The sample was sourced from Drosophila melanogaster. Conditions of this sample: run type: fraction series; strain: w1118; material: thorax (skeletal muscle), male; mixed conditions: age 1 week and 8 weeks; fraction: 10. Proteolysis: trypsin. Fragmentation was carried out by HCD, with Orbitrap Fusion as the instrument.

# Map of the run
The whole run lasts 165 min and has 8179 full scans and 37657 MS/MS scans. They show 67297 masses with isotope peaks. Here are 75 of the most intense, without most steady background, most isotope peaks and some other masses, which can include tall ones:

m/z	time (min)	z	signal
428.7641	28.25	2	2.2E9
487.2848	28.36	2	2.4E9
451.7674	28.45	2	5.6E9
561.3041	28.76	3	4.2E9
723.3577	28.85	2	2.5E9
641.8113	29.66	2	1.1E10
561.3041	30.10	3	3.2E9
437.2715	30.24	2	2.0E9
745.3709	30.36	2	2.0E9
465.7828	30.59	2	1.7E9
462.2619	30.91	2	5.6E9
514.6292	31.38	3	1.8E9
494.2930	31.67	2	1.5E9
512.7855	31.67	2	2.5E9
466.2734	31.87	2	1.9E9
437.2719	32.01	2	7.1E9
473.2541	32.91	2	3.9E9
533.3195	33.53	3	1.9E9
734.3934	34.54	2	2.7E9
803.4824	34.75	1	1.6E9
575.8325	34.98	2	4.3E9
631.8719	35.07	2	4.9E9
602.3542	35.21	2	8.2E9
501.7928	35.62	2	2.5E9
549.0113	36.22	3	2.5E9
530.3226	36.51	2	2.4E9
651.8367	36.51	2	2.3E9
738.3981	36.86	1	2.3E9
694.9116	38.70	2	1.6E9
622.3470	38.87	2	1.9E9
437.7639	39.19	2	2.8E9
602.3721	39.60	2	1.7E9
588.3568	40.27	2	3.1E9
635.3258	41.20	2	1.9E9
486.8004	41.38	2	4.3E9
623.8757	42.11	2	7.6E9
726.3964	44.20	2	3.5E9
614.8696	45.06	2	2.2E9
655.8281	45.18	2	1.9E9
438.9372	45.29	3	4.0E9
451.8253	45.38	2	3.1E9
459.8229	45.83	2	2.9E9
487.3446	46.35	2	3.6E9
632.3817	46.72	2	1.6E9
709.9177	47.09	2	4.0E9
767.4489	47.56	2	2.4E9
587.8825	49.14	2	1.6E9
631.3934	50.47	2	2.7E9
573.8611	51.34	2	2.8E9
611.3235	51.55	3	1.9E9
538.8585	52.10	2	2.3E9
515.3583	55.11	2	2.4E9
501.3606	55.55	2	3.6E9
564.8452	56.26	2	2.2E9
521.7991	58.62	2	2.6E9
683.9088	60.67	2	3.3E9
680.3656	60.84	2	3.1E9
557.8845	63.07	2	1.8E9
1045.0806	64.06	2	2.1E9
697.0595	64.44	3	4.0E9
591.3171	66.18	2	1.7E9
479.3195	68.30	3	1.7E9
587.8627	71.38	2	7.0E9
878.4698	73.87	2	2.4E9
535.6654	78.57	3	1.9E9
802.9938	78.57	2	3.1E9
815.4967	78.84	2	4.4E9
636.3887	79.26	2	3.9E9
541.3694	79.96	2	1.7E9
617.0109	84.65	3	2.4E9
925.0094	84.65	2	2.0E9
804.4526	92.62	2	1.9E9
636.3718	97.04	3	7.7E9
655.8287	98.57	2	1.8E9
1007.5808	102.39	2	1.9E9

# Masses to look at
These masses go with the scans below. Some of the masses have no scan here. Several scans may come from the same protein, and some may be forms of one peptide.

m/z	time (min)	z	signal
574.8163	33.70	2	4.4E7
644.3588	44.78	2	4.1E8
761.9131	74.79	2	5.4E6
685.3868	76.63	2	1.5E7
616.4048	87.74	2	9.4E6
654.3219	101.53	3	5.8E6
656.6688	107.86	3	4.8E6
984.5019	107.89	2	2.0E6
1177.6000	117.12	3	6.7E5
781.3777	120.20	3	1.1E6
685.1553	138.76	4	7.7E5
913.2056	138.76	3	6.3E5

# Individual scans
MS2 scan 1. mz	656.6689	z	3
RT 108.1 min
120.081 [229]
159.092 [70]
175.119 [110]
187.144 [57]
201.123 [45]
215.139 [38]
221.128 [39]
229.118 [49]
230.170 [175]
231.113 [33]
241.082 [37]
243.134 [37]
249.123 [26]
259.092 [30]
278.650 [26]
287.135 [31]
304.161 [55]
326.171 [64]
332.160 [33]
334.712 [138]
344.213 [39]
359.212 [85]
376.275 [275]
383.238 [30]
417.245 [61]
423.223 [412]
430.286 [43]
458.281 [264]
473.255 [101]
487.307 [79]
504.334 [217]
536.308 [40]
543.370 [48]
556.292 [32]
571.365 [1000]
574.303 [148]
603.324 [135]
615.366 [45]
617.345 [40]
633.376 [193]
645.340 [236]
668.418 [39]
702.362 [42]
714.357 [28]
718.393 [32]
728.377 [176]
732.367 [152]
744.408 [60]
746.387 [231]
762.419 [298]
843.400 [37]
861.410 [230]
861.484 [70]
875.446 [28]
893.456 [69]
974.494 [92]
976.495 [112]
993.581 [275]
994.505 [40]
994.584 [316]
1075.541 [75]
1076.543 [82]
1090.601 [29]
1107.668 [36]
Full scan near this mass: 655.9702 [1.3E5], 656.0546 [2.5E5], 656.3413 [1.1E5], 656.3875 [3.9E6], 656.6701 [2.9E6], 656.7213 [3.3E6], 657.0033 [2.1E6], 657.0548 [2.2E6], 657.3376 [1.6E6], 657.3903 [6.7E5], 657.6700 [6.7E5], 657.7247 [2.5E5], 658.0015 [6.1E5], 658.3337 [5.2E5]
Annotated peaks: y_1 (175.119), y_2 (304.161), y_3 (417.245), y_4 (603.324), y_5 (732.367), y_6 (861.410), y_7 (974.494), y_8 (1075.541), b_1 (344.213), b_2 (473.255), b_3 (574.303), b_4 (645.340), b_5 (746.387), b_6 (893.456), b_7 (994.505), y_2-NH3 (287.135), y_5-H2O (714.357), y_6-H2O (843.400), b_3-H2O (556.292), b_5-H2O (728.377), b_6-H2O (875.446), b_7-H2O (976.495), a_4 (617.345), a_5 (718.393), F immonium (120.081), W immonium (159.092), whole tag (230.170), y_8 isotope (1076.543)
First choice: [+229.1629]-NETATFTLEEWIER (0.99)
From: Calpain-A (CalpA, Q11002)

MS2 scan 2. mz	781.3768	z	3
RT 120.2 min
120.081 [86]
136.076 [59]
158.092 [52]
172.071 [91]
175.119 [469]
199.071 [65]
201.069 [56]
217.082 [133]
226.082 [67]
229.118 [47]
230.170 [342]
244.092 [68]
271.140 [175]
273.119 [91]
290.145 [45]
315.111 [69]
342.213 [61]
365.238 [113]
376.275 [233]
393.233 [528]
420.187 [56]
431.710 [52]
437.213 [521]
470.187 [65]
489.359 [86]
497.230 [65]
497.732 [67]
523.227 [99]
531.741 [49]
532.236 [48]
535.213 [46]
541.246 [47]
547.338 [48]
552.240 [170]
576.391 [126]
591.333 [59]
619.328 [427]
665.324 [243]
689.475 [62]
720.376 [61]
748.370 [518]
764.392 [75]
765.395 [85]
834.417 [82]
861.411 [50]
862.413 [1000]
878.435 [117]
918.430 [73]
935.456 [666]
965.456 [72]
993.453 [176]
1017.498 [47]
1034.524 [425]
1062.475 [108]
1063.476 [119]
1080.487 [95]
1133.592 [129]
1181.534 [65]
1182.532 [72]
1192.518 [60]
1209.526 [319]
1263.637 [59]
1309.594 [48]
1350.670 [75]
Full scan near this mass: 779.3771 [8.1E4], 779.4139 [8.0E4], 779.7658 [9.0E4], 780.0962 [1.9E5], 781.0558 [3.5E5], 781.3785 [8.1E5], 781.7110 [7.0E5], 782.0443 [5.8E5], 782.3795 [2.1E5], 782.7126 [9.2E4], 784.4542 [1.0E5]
Annotated peaks: y_1 (175.119), y_2 (290.145), y_3 (437.213), y_4 (552.240), y_5 (665.324), y_6 (764.392), y_7 (878.435), y_8 (935.456), y_9 (1034.524), y_10 (1133.592), b_1 (393.233), b_3 (619.328), b_4 (748.370), b_5 (862.413), b_6 (993.453), b_7 (1080.487), b_8 (1209.526), y_1-NH3 (158.092), y_2-NH3 (273.119), y_3-NH3 (420.187), y_4-NH3 (535.213), y_7-NH3 (861.411), y_8-NH3 (918.430), y_9-NH3 (1017.498), b_7-H2O (1062.475), a_1 (365.238), a_3 (591.333), a_4 (720.376), a_5 (834.417), a_6 (965.456), a_8 (1181.534), GN internal (172.071), SE-H2O internal (199.071), SE internal (217.082), EN-H2O internal (226.082), EV internal (229.118), EN internal (244.092), VGN internal (271.140), PEEN internal (470.187), F immonium (120.081), Y immonium (136.076), whole tag (230.170), b_7-H2O isotope (1063.476), a_8 isotope (1182.532)
First choice: [+229.1629]-YPEENMSEVVGNVLDFDR (0.99)
From: von Willebrand factor A domain-containing protein 8 (c12.2, M9PHH0)

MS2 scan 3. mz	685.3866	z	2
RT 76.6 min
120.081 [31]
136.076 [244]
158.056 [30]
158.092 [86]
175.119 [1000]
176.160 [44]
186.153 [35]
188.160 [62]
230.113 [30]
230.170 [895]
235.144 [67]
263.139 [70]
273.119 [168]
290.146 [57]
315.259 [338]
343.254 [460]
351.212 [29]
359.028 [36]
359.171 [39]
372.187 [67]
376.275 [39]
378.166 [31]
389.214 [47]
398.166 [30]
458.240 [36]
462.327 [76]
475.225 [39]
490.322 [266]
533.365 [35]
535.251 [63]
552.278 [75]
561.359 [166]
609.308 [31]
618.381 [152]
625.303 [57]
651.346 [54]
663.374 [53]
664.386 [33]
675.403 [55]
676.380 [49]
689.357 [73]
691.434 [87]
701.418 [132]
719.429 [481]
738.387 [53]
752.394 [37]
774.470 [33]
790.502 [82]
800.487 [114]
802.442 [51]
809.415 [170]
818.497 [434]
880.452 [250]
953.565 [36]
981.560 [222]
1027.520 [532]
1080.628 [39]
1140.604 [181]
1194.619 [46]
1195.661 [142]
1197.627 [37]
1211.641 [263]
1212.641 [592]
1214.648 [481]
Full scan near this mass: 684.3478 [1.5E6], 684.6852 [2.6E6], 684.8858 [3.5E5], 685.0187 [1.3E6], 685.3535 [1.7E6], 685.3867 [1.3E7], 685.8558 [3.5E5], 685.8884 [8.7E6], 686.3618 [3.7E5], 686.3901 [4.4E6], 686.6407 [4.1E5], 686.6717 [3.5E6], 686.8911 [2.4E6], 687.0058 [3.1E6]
Annotated peaks: y_1 (175.119), y_2 (290.146), y_3 (389.214), y_4 (552.278), y_5 (651.346), y_6 (752.394), y_7 (809.415), y_8 (880.452), y_9 (1027.520), b_1 (343.254), b_2 (490.322), b_3 (561.359), b_4 (618.381), b_5 (719.429), b_6 (818.497), b_7 (981.560), b_8 (1080.628), b_9 (1195.661), y_1-NH3 (158.092), y_2-NH3 (273.119), y_3-NH3 (372.187), y_4-NH3 (535.251), b_5-H2O (701.418), b_6-H2O (800.487), a_1 (315.259), a_2 (462.327), a_3 (533.365), a_5 (691.434), a_6 (790.502), a_7 (953.565), parent-H2O^2+ (676.380), AGT internal (230.113), VY-CO internal (235.144), VY internal (263.139), YVD internal (378.166), F immonium (120.081), Y immonium (136.076), whole tag (230.170)
First choice: [+229.1629]-LFAGTVYVDR (0.99)
From: AT04450p (CG11891, Q8T4C5)

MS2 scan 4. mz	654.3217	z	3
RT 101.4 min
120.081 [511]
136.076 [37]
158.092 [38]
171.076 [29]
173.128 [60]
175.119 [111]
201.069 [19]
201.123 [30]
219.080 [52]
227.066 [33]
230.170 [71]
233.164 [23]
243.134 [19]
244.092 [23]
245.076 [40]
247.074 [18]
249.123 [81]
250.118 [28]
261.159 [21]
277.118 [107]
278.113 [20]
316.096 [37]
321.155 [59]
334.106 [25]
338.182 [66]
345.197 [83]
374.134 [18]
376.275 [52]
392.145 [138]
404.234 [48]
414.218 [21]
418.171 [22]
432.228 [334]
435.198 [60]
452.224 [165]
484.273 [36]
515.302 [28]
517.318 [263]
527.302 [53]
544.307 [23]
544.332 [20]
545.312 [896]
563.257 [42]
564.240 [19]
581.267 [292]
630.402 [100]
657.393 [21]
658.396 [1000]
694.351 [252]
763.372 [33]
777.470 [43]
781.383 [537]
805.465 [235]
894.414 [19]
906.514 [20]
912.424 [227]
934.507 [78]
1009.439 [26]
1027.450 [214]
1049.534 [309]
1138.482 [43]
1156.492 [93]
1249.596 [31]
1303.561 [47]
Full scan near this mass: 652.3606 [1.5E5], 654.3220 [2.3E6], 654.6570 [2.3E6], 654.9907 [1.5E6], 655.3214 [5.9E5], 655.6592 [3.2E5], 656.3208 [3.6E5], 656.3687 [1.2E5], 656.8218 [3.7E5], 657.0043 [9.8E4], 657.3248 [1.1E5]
Annotated peaks: y_1 (175.119), y_2 (338.182), y_3 (452.224), y_4 (581.267), y_5 (694.351), y_6 (781.383), y_7 (912.424), y_8 (1027.450), y_9 (1156.492), y_10 (1303.561), b_1 (345.197), b_2 (432.228), b_3 (545.312), b_4 (658.396), b_5 (805.465), b_6 (934.507), b_7 (1049.534), y_1-NH3 (158.092), y_2-NH3 (321.155), y_3-NH3 (435.198), y_4-H2O (563.257), y_4-NH3 (564.240), y_6-H2O (763.372), y_7-H2O (894.414), y_8-H2O (1009.439), y_9-H2O (1138.482), b_2-H2O (414.218), b_3-H2O (527.302), b_9-H2O (1249.596), a_2 (404.234), a_3 (517.318), a_4 (630.402), a_5 (777.470), a_6 (906.514), SI-CO internal (173.128), MS-H2O internal (201.069), SI internal (201.123), MS internal (219.080), ED-H2O internal (227.066), IF-CO internal (233.164), LE internal (243.134), EN internal (244.092), ED internal (245.076), DM internal (247.074), FE-CO internal (249.123), NY-CO internal (250.118), IF internal (261.159), FE internal (277.118), NY internal (278.113), DMS-H2O internal (316.096), DMS internal (334.106), FED-H2O internal (374.134), FED internal (392.145), F immonium (120.081), Y immonium (136.076), whole tag (230.170)
First choice: [+229.1629]-DSIIFEDMSLENYR (0.99)
From: AT04450p (CG11891, Q8T4C5)

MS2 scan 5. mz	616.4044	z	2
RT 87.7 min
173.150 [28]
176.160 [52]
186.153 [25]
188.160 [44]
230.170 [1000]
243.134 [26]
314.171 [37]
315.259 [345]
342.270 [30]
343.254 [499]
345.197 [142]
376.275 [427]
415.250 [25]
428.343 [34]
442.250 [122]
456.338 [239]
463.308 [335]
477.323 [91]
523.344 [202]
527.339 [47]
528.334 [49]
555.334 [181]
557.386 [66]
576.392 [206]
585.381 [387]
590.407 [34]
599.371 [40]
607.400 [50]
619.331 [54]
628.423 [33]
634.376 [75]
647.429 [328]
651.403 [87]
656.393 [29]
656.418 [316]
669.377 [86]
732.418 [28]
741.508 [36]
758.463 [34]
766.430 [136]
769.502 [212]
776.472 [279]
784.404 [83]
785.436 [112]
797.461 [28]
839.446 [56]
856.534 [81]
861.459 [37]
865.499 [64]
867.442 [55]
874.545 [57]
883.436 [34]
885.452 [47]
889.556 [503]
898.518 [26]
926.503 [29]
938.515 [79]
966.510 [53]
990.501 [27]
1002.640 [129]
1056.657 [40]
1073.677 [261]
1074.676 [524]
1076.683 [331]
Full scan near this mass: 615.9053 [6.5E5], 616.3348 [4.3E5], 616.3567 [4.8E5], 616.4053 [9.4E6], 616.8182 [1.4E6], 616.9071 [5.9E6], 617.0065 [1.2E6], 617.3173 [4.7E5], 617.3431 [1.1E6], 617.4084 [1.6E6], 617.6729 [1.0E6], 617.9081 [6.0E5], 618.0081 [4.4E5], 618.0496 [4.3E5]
Annotated peaks: y_1 (376.275), y_2 (463.308), y_3 (576.392), y_4 (647.429), y_5 (776.472), y_6 (889.556), b_1 (343.254), b_2 (456.338), b_3 (585.381), b_4 (656.418), b_5 (769.502), b_6 (856.534), y_5-H2O (758.463), a_1 (315.259), a_2 (428.343), a_3 (557.386), a_4 (628.423), a_5 (741.508), parent-H2O^2+ (607.400), IE internal (243.134), IEA internal (314.171), whole tag (230.170)
First choice: [+229.1629]-LIEALSK[+229.1629] (0.70) / [+229.1629]-ILEALSK[+229.1629] (0.25) / [+229.1629]-ILEAISK[+229.1629] (0.05)
The I/L forms fit the peaks equally well.
From: Tripeptidyl-peptidase 2 (TppII, Q9V6K1)
Probably mixed in: [+229.1629]-DPLNDTVVDQFK[+229.1629] [z=3] - b_2 (442.250), y_2 (523.344), b_3 (555.334), y_3 (651.403), b_4 (669.377), y_4 (766.430), b_5 (784.404), y_5 (865.499), b_6 (885.452)

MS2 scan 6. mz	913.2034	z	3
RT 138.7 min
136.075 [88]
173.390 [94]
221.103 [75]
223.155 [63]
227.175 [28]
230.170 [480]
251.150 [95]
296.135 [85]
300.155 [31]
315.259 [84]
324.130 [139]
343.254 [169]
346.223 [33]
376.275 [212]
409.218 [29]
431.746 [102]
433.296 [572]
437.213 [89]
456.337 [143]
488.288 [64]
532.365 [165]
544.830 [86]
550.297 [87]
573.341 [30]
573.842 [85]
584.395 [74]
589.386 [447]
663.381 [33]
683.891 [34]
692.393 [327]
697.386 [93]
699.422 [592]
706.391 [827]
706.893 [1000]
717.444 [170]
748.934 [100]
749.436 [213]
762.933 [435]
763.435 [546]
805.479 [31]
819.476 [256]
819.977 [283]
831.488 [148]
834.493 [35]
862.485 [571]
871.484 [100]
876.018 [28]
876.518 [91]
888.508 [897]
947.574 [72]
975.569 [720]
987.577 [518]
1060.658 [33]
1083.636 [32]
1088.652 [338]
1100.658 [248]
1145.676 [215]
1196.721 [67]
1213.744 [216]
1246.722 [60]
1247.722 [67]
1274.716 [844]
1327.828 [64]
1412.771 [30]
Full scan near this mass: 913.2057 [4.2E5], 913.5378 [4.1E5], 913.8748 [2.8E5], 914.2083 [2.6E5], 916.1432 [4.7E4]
Annotated peaks: y_1 (376.275), y_2 (433.296), y_3 (532.365), y_4 (589.386), y_5 (717.444), y_6 (831.488), y_7 (888.508), y_8 (987.577), y_9 (1100.658), y_10 (1213.744), b_1 (343.254), b_2 (456.337), b_3 (584.395), b_4 (699.422), b_5 (862.485), b_6 (975.569), b_7 (1088.652), b_8 (1145.676), b_9 (1274.716), b_10^2+ (706.391), b_11^2+ (762.933), b_12^2+ (819.476), b_13^2+ (876.018), y_7-NH3 (871.484), y_9-NH3 (1083.636), y_10-NH3 (1196.721), b_10-H2O^2+ (697.386), a_1 (315.259), a_5 (834.493), a_6 (947.574), a_7 (1060.658), a_9 (1246.722), HL-CO internal (223.155), LI internal (227.175), HL internal (251.150), IGE internal (300.155), GEH internal (324.130), IGEH internal (437.213), Y immonium (136.075), whole tag (230.170), b_10^2+ isotope (706.893), b_11^2+ isotope (763.435), b_12^2+ isotope (819.977), a_9 isotope (1247.722)
First choice: [+229.1629]-LLQDYLIGEHLLLVGNQGVGK[+229.1629] (0.99)
From: von Willebrand factor A domain-containing protein 8 (c12.2, M9PHH0)

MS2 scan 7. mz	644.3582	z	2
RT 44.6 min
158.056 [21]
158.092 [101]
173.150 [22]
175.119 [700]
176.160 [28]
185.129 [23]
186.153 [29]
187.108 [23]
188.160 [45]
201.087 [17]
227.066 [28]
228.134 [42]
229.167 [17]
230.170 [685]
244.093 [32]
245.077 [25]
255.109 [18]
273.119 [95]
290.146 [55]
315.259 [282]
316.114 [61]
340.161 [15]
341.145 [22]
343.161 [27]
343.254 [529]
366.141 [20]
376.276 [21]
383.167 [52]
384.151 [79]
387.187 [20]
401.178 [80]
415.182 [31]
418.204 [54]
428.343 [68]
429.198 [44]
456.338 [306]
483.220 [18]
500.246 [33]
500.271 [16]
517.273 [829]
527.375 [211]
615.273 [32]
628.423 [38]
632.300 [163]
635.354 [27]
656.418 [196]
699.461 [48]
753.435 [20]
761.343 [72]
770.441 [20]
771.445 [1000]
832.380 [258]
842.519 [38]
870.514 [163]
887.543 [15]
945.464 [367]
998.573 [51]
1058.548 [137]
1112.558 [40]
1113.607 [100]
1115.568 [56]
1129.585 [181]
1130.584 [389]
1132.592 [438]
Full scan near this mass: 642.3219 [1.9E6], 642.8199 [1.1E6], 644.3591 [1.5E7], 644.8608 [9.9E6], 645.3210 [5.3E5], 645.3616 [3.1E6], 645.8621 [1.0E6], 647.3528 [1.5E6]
Annotated peaks: y_1 (175.119), y_2 (290.146), y_3 (418.204), y_4 (517.273), y_5 (632.300), y_6 (761.343), y_7 (832.380), y_8 (945.464), b_1 (343.254), b_2 (456.338), b_3 (527.375), b_4 (656.418), b_5 (771.445), b_6 (870.514), b_7 (998.573), b_8 (1113.607), y_1-NH3 (158.092), y_2-NH3 (273.119), y_3-NH3 (401.178), y_4-NH3 (500.246), y_5-NH3 (615.273), b_5-H2O (753.435), a_1 (315.259), a_2 (428.343), a_4 (628.423), a_6 (842.519), parent-H2O^2+ (635.354), IA internal (185.129), AE internal (201.087), ED-H2O internal (227.066), VQ internal (228.134), QD internal (244.093), ED internal (245.077), AED internal (316.114), DVQ internal (343.161), AEDV internal (415.182), IAED internal (429.198), whole tag (230.170)
First choice: [+229.1629]-LIAEDVQDR (0.99)
From: Small ribosomal subunit protein eS1 (RpS3A, P55830)

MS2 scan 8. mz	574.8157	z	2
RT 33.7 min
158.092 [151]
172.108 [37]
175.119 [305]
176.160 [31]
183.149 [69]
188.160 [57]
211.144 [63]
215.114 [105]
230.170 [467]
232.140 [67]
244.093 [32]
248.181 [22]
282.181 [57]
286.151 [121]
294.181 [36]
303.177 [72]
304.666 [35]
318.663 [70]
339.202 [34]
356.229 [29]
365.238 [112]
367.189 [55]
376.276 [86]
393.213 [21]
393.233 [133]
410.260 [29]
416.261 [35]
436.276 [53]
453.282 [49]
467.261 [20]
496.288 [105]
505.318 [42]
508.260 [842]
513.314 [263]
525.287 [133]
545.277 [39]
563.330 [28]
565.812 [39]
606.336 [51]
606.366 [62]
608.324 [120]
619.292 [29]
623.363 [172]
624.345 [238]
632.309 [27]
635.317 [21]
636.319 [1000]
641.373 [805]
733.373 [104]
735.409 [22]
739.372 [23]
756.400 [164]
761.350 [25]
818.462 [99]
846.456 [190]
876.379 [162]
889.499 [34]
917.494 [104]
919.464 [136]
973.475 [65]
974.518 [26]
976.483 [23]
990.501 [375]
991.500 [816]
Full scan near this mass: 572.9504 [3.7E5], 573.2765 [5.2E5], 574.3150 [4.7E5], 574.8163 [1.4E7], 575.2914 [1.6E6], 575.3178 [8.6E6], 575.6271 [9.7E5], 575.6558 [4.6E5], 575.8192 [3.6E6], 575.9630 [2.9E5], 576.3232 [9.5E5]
Annotated peaks: y_1 (175.119), y_2 (232.140), y_3 (303.177), y_4 (416.261), y_5 (513.314), y_6 (641.373), y_7 (756.400), b_1 (393.233), b_2 (508.260), b_3 (636.319), b_4 (733.373), b_5 (846.456), b_6 (917.494), b_7 (974.518), y_1-NH3 (158.092), y_2-NH3 (215.114), y_3-NH3 (286.151), y_5-NH3 (496.288), y_6-NH3 (624.345), y_7-NH3 (739.372), b_3-NH3 (619.292), a_1 (365.238), a_3 (608.324), a_5 (818.462), a_6 (889.499), parent-H2O^2+ (565.812), PL-CO internal (183.149), PL internal (211.144), DQ internal (244.093), PLA internal (282.181), QPL internal (339.202), whole tag (230.170)
First choice: [+229.1629]-YDQPLAGR (0.99)
From: RE37361p (Sardh, Q8IGS5)

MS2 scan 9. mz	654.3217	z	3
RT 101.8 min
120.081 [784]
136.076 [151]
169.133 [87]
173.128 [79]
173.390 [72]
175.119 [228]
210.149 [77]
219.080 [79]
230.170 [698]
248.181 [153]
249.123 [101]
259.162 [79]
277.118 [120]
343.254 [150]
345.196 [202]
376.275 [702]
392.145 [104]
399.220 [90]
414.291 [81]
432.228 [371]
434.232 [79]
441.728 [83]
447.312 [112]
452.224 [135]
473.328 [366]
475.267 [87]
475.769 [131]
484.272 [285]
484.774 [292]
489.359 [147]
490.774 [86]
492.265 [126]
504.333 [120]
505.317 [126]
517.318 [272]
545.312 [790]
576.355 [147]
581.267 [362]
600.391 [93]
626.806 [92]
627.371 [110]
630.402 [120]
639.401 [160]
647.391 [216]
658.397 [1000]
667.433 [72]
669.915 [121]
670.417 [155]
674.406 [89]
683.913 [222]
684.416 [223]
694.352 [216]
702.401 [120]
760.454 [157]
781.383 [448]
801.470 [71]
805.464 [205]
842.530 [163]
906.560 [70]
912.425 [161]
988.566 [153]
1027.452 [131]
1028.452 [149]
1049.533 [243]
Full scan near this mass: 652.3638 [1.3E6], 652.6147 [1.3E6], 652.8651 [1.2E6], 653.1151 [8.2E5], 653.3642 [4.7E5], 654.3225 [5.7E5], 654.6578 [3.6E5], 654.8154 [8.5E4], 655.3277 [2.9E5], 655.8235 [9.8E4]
Same precursor as scan 4 and at about the same time. Shared peaks include that scan's b_7, y_1, y_3, y_4, y_5, y_6, y_7 and y_8.
Annotated peaks: y_1 (175.119), y_3 (452.224), y_4 (581.267), y_5 (694.352), y_6 (781.383), y_7 (912.425), y_8 (1027.452), b_1 (345.196), b_2 (432.228), b_3 (545.312), b_4 (658.397), b_5 (805.464), b_7 (1049.533), a_3 (517.318), a_4 (630.402), MS internal (219.080), FE-CO internal (249.123), FE internal (277.118), FED internal (392.145), F immonium (120.081), Y immonium (136.076), whole tag (230.170), y_8 isotope (1028.452)
First choice: [+229.1629]-DSIIFEDMSLENYR (0.99)
From: AT04450p (CG11891, Q8T4C5)

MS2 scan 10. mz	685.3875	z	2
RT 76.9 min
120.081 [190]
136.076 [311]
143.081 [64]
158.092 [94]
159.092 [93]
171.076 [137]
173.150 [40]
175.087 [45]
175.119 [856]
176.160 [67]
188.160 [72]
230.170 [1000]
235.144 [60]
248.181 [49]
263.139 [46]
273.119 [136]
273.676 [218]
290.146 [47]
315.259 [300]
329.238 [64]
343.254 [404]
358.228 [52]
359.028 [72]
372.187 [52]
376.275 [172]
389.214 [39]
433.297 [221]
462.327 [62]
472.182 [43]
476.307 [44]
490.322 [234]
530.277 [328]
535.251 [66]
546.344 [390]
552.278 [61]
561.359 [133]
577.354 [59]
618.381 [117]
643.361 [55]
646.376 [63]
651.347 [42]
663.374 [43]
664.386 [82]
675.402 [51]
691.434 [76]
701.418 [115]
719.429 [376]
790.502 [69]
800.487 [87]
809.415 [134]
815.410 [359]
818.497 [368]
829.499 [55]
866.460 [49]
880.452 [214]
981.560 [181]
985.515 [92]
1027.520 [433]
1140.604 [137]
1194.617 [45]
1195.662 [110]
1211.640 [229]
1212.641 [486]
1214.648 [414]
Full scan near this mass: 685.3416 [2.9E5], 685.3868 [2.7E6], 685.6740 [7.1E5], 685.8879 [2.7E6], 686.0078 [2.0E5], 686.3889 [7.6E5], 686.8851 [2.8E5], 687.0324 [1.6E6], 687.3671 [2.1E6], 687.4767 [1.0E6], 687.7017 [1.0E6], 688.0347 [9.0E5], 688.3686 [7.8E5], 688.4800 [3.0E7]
Same precursor as scan 3 and at about the same time. Shared peaks include that scan's y_1, y_2, y_3, y_4, y_5, y_7, y_8 and y_9.
Annotated peaks: y_1 (175.119), y_2 (290.146), y_3 (389.214), y_4 (552.278), y_5 (651.347), y_7 (809.415), y_8 (880.452), y_9 (1027.520), b_1 (343.254), b_2 (490.322), b_3 (561.359), b_4 (618.381), b_5 (719.429), b_6 (818.497), b_7 (981.560), b_9 (1195.662), y_1-NH3 (158.092), y_2-NH3 (273.119), y_3-NH3 (372.187), y_4-NH3 (535.251), b_5-H2O (701.418), b_6-H2O (800.487), a_1 (315.259), a_2 (462.327), a_5 (691.434), a_6 (790.502), VY-CO internal (235.144), VY internal (263.139), F immonium (120.081), Y immonium (136.076), whole tag (230.170)
First choice: [+229.1629]-LFAGTVYVDR (0.99)
From: AT04450p (CG11891, Q8T4C5)

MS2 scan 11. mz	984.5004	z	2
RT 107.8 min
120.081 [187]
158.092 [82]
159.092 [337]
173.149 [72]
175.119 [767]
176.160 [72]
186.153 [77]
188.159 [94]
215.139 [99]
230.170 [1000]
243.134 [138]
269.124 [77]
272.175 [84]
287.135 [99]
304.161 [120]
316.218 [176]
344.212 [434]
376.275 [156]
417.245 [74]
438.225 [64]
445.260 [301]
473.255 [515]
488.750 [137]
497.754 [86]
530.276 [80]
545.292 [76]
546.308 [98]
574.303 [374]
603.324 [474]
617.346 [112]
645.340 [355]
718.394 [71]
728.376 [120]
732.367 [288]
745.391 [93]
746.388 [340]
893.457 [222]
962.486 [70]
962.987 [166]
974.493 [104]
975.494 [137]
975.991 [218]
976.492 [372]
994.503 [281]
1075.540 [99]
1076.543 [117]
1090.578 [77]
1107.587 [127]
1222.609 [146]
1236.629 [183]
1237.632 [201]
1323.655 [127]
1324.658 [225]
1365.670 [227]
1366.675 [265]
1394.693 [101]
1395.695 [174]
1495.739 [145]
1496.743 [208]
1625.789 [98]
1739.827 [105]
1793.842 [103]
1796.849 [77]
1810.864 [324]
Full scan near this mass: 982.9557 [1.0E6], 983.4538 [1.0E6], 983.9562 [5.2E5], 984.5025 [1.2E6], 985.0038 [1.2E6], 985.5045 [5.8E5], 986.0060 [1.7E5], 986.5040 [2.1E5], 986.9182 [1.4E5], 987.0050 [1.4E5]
Same neutral mass as scan 1, at another charge and at about the same time. Recurring here: that scan's b_7, y_1, y_2, y_3, y_4, y_5, y_7 and y_8.
Annotated peaks: y_1 (175.119), y_2 (304.161), y_3 (417.245), y_4 (603.324), y_5 (732.367), y_7 (974.493), y_8 (1075.540), y_9 (1222.609), y_10 (1323.655), y_11 (1394.693), y_12 (1495.739), b_1 (344.212), b_2 (473.255), b_3 (574.303), b_4 (645.340), b_5 (746.388), b_6 (893.457), b_7 (994.503), b_8 (1107.587), b_9 (1236.629), b_10 (1365.670), y_1-NH3 (158.092), y_2-NH3 (287.135), b_5-H2O (728.376), b_7-H2O (976.492), a_1 (316.218), a_2 (445.260), a_3 (546.308), a_4 (617.346), a_5 (718.394), parent-H2O^2+ (975.494), parent-NH3^2+ (975.991), TL internal (215.139), LE internal (243.134), F immonium (120.081), W immonium (159.092), whole tag (230.170), y_8 isotope (1076.543), b_9 isotope (1237.632), b_10 isotope (1366.675), y_12 isotope (1496.743)
First choice: [+229.1629]-NETATFTLEEWIER (0.99)
From: Calpain-A (CalpA, Q11002)

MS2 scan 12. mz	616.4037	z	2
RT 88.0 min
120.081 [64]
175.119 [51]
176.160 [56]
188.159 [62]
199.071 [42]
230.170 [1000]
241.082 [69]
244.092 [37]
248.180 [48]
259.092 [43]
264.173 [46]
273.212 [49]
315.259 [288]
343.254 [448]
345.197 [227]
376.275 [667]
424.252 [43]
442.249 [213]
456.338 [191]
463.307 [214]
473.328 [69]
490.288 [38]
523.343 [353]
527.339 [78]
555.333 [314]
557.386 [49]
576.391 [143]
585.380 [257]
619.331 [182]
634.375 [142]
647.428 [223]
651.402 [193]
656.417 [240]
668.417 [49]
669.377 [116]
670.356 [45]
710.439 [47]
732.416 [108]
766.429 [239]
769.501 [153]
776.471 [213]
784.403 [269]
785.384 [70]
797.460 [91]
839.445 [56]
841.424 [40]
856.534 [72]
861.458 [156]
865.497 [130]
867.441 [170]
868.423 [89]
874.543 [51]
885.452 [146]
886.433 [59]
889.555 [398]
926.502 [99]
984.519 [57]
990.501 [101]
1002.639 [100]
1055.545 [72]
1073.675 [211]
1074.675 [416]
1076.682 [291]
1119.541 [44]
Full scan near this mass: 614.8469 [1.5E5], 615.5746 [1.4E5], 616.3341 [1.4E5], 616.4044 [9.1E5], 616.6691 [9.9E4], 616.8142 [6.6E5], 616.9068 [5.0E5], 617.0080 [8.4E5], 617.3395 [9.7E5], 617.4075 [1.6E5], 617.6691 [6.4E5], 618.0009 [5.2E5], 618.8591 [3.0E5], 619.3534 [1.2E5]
Annotated peaks: y_1 (376.275), y_2 (463.307), y_3 (576.391), y_4 (647.428), y_5 (776.471), y_6 (889.555), b_1 (343.254), b_2 (456.338), b_3 (585.380), b_4 (656.417), b_5 (769.501), b_6 (856.534), a_1 (315.259), a_3 (557.386), whole tag (230.170)
First choice: [+229.1629]-LIEALSK[+229.1629] (0.70) / [+229.1629]-ILEALSK[+229.1629] (0.25) / [+229.1629]-ILEAISK[+229.1629] (0.05)
The I/L forms fit the peaks equally well.
From: Tripeptidyl-peptidase 2 (TppII, Q9V6K1)
Probably mixed in: [+229.1629]-DPLNDTVVDQFK[+229.1629] [z=3] - b_2 (442.249), y_2 (523.343), b_3 (555.333), y_3 (651.402), b_4 (669.377), y_4 (766.429), b_5 (784.403), y_5 (865.497), b_6 (885.452), b_7 (984.519)

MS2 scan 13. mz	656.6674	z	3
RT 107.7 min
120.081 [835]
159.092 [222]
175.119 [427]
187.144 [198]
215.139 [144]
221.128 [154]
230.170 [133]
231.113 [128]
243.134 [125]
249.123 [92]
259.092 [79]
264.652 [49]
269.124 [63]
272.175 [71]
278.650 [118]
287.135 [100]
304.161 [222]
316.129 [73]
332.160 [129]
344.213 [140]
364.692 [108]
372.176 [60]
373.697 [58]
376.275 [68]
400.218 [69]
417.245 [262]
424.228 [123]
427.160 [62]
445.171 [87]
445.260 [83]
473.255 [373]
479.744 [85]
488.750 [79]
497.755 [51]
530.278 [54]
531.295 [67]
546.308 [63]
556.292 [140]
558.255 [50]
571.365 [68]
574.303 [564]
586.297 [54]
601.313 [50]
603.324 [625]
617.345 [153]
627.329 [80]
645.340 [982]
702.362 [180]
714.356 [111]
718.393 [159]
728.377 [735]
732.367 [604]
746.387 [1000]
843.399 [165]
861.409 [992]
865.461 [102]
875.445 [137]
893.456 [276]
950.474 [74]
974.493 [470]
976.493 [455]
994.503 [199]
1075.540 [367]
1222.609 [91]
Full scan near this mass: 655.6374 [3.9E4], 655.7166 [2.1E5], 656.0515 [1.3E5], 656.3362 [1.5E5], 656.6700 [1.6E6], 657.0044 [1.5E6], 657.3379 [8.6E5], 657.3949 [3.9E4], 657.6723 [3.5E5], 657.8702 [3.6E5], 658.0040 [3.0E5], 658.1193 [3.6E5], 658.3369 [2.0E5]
The same precursor as scan 1 and at about the same time. The peaks in common include scan 1's y_1, y_2, y_3, y_4, y_5, y_6, y_7 and y_8.
Annotated peaks: y_1 (175.119), y_2 (304.161), y_3 (417.245), y_4 (603.324), y_5 (732.367), y_6 (861.409), y_7 (974.493), y_8 (1075.540), y_9 (1222.609), b_1 (344.213), b_2 (473.255), b_3 (574.303), b_4 (645.340), b_5 (746.387), b_6 (893.456), b_7 (994.503), y_2-NH3 (287.135), y_3-NH3 (400.218), y_4-NH3 (586.297), y_5-H2O (714.356), y_6-H2O (843.399), b_3-H2O (556.292), b_4-H2O (627.329), b_5-H2O (728.377), b_6-H2O (875.445), b_7-H2O (976.493), a_2 (445.260), a_3 (546.308), a_4 (617.345), a_5 (718.393), a_6 (865.461), TL-CO internal (187.144), TL internal (215.139), TF-CO internal (221.128), TF-H2O internal (231.113), LE internal (243.134), TF internal (249.123), EE internal (259.092), EW internal (316.129), LEE internal (372.176), EEW-H2O internal (427.160), EEW internal (445.171), LEEW internal (558.255), F immonium (120.081), W immonium (159.092), whole tag (230.170)
First choice: [+229.1629]-NETATFTLEEWIER (0.99)
From: Calpain-A (CalpA, Q11002)

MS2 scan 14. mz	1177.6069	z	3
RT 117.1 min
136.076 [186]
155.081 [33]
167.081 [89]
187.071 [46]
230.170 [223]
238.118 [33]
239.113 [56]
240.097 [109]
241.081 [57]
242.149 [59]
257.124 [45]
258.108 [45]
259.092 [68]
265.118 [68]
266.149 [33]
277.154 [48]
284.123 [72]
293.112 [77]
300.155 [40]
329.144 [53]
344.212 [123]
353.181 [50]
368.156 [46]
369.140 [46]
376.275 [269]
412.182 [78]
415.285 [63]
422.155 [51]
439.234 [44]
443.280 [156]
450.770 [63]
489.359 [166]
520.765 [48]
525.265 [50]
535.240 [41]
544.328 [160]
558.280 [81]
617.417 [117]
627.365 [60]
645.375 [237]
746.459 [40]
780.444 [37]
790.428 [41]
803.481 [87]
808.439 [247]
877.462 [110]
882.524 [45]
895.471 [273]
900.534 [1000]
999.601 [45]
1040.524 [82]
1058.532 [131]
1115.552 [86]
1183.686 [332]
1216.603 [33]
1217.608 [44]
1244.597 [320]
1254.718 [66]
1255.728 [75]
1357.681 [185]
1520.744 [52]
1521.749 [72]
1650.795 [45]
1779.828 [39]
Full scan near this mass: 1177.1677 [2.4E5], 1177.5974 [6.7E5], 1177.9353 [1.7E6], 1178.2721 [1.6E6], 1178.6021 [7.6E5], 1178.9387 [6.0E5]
Annotated peaks: y_1 (376.275), y_2 (489.359), y_3 (617.417), y_4 (746.459), y_5 (803.481), y_6 (900.534), y_6^2+ (450.770), y_7 (999.601), y_9 (1183.686), y_10 (1254.718), b_1 (344.212), b_2 (443.280), b_3 (544.328), b_4 (645.375), b_5 (808.439), b_6 (895.471), b_7 (1058.532), b_8 (1115.552), b_9 (1244.597), b_10 (1357.681), b_11 (1520.744), y_6-H2O (882.524), b_4-H2O (627.365), b_5-H2O (790.428), b_6-H2O (877.462), b_7-H2O (1040.524), a_2 (415.285), a_5 (780.444), a_9 (1216.603), PG internal (155.081), GE internal (187.071), QE-H2O internal (240.097), EE-H2O internal (241.081), LQ internal (242.149), QQ internal (257.124), QE internal (258.108), EE internal (259.092), TY internal (265.118), LY internal (277.154), PGE internal (284.123), YE internal (293.112), GEL internal (300.155), QEA internal (329.144), PGEQ internal (412.182), YEE internal (422.155), PGEQL internal (525.265), ELYE internal (535.240), Y immonium (136.076), whole tag (230.170), a_9 isotope (1217.608), y_10 isotope (1255.728), b_11 isotope (1521.749)
First choice: [+229.1629]-NVTTYSYGELYEELQQEAPSVPGEQLK[+229.1629] (0.99)
From: von Willebrand factor A domain-containing protein 8 (c12.2, M9PHH0)

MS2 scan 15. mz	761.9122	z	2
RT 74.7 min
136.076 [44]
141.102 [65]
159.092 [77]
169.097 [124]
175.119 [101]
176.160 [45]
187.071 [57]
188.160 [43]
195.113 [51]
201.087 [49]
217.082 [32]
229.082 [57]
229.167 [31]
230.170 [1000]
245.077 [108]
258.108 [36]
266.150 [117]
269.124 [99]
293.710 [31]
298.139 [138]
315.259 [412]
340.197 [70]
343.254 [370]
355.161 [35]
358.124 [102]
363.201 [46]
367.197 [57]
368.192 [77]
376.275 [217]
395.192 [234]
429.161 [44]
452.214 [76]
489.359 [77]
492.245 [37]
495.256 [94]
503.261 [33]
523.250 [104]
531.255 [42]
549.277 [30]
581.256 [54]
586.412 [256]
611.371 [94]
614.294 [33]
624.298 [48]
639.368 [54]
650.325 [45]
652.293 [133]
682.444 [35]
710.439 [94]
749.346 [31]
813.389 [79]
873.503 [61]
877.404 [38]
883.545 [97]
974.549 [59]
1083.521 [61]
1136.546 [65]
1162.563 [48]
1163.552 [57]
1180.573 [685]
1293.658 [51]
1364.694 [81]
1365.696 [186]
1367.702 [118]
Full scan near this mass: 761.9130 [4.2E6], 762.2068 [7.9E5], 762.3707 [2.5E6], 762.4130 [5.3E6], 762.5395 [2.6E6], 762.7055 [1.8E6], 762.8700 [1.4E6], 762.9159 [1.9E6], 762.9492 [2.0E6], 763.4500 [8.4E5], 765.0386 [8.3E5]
Annotated peaks: y_1 (175.119), y_3 (363.201), y_4 (549.277), y_5 (650.325), y_6 (813.389), y_9 (1083.521), y_10 (1180.573), b_1 (343.254), b_4 (611.371), b_5 (710.439), b_6 (873.503), b_7 (974.549), y_10-H2O (1162.563), y_10-NH3 (1163.552), a_1 (315.259), a_5 (682.444), PGN internal (269.124), PGNV internal (368.192), PGNVY internal (531.255), Y immonium (136.076), W immonium (159.092), whole tag (230.170)
First choice: [+229.1629]-LPGNVYTWTSR (0.99)
From: Tripeptidyl-peptidase 2 (TppII, Q9V6K1)

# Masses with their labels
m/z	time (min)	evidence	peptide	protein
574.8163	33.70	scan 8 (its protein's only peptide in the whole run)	[+229.1629]-YDQPLAGR	Sardh (rests on one peptide)
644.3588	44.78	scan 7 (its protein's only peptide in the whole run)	[+229.1629]-LIAEDVQDR	RpS3A (rests on one peptide)
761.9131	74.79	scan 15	[+229.1629]-LPGNVYTWTSR	TppII
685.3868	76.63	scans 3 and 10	[+229.1629]-LFAGTVYVDR	AT04450p (Q8T4C5)
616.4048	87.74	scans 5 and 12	[+229.1629]-LIEALSK[+229.1629] (I or L uncertain)	TppII
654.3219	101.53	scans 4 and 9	[+229.1629]-DSIIFEDMSLENYR	AT04450p (Q8T4C5)
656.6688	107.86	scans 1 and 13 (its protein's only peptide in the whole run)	[+229.1629]-NETATFTLEEWIER	CalpA (rests on one peptide)
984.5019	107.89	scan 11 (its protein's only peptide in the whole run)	[+229.1629]-NETATFTLEEWIER	CalpA (rests on one peptide)
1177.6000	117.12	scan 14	[+229.1629]-NVTTYSYGELYEELQQEAPSVPGEQLK[+229.1629]	c12.2
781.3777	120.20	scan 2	[+229.1629]-YPEENMSEVVGNVLDFDR	c12.2
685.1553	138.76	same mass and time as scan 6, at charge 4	[+229.1629]-LLQDYLIGEHLLLVGNQGVGK[+229.1629]	c12.2
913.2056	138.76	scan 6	[+229.1629]-LLQDYLIGEHLLLVGNQGVGK[+229.1629]	c12.2

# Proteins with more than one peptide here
- Scans 2, 6 and 14: 3 peptides of von Willebrand factor A domain-containing protein 8 (c12.2, M9PHH0). These scans cover residues 272-298, 761-781 and 983-1000 of its 1403 residues.
- Scans 3, 4, 9 and 10: 2 peptides of AT04450p (CG11891, Q8T4C5). These scans cover residues 125-134 and 137-150 of its 420 residues.
- Scans 5, 12 and 15: 2 peptides of Tripeptidyl-peptidase 2 (TppII, Q9V6K1). These scans cover residues 502-512 and 1327-1333 of its 1441 residues.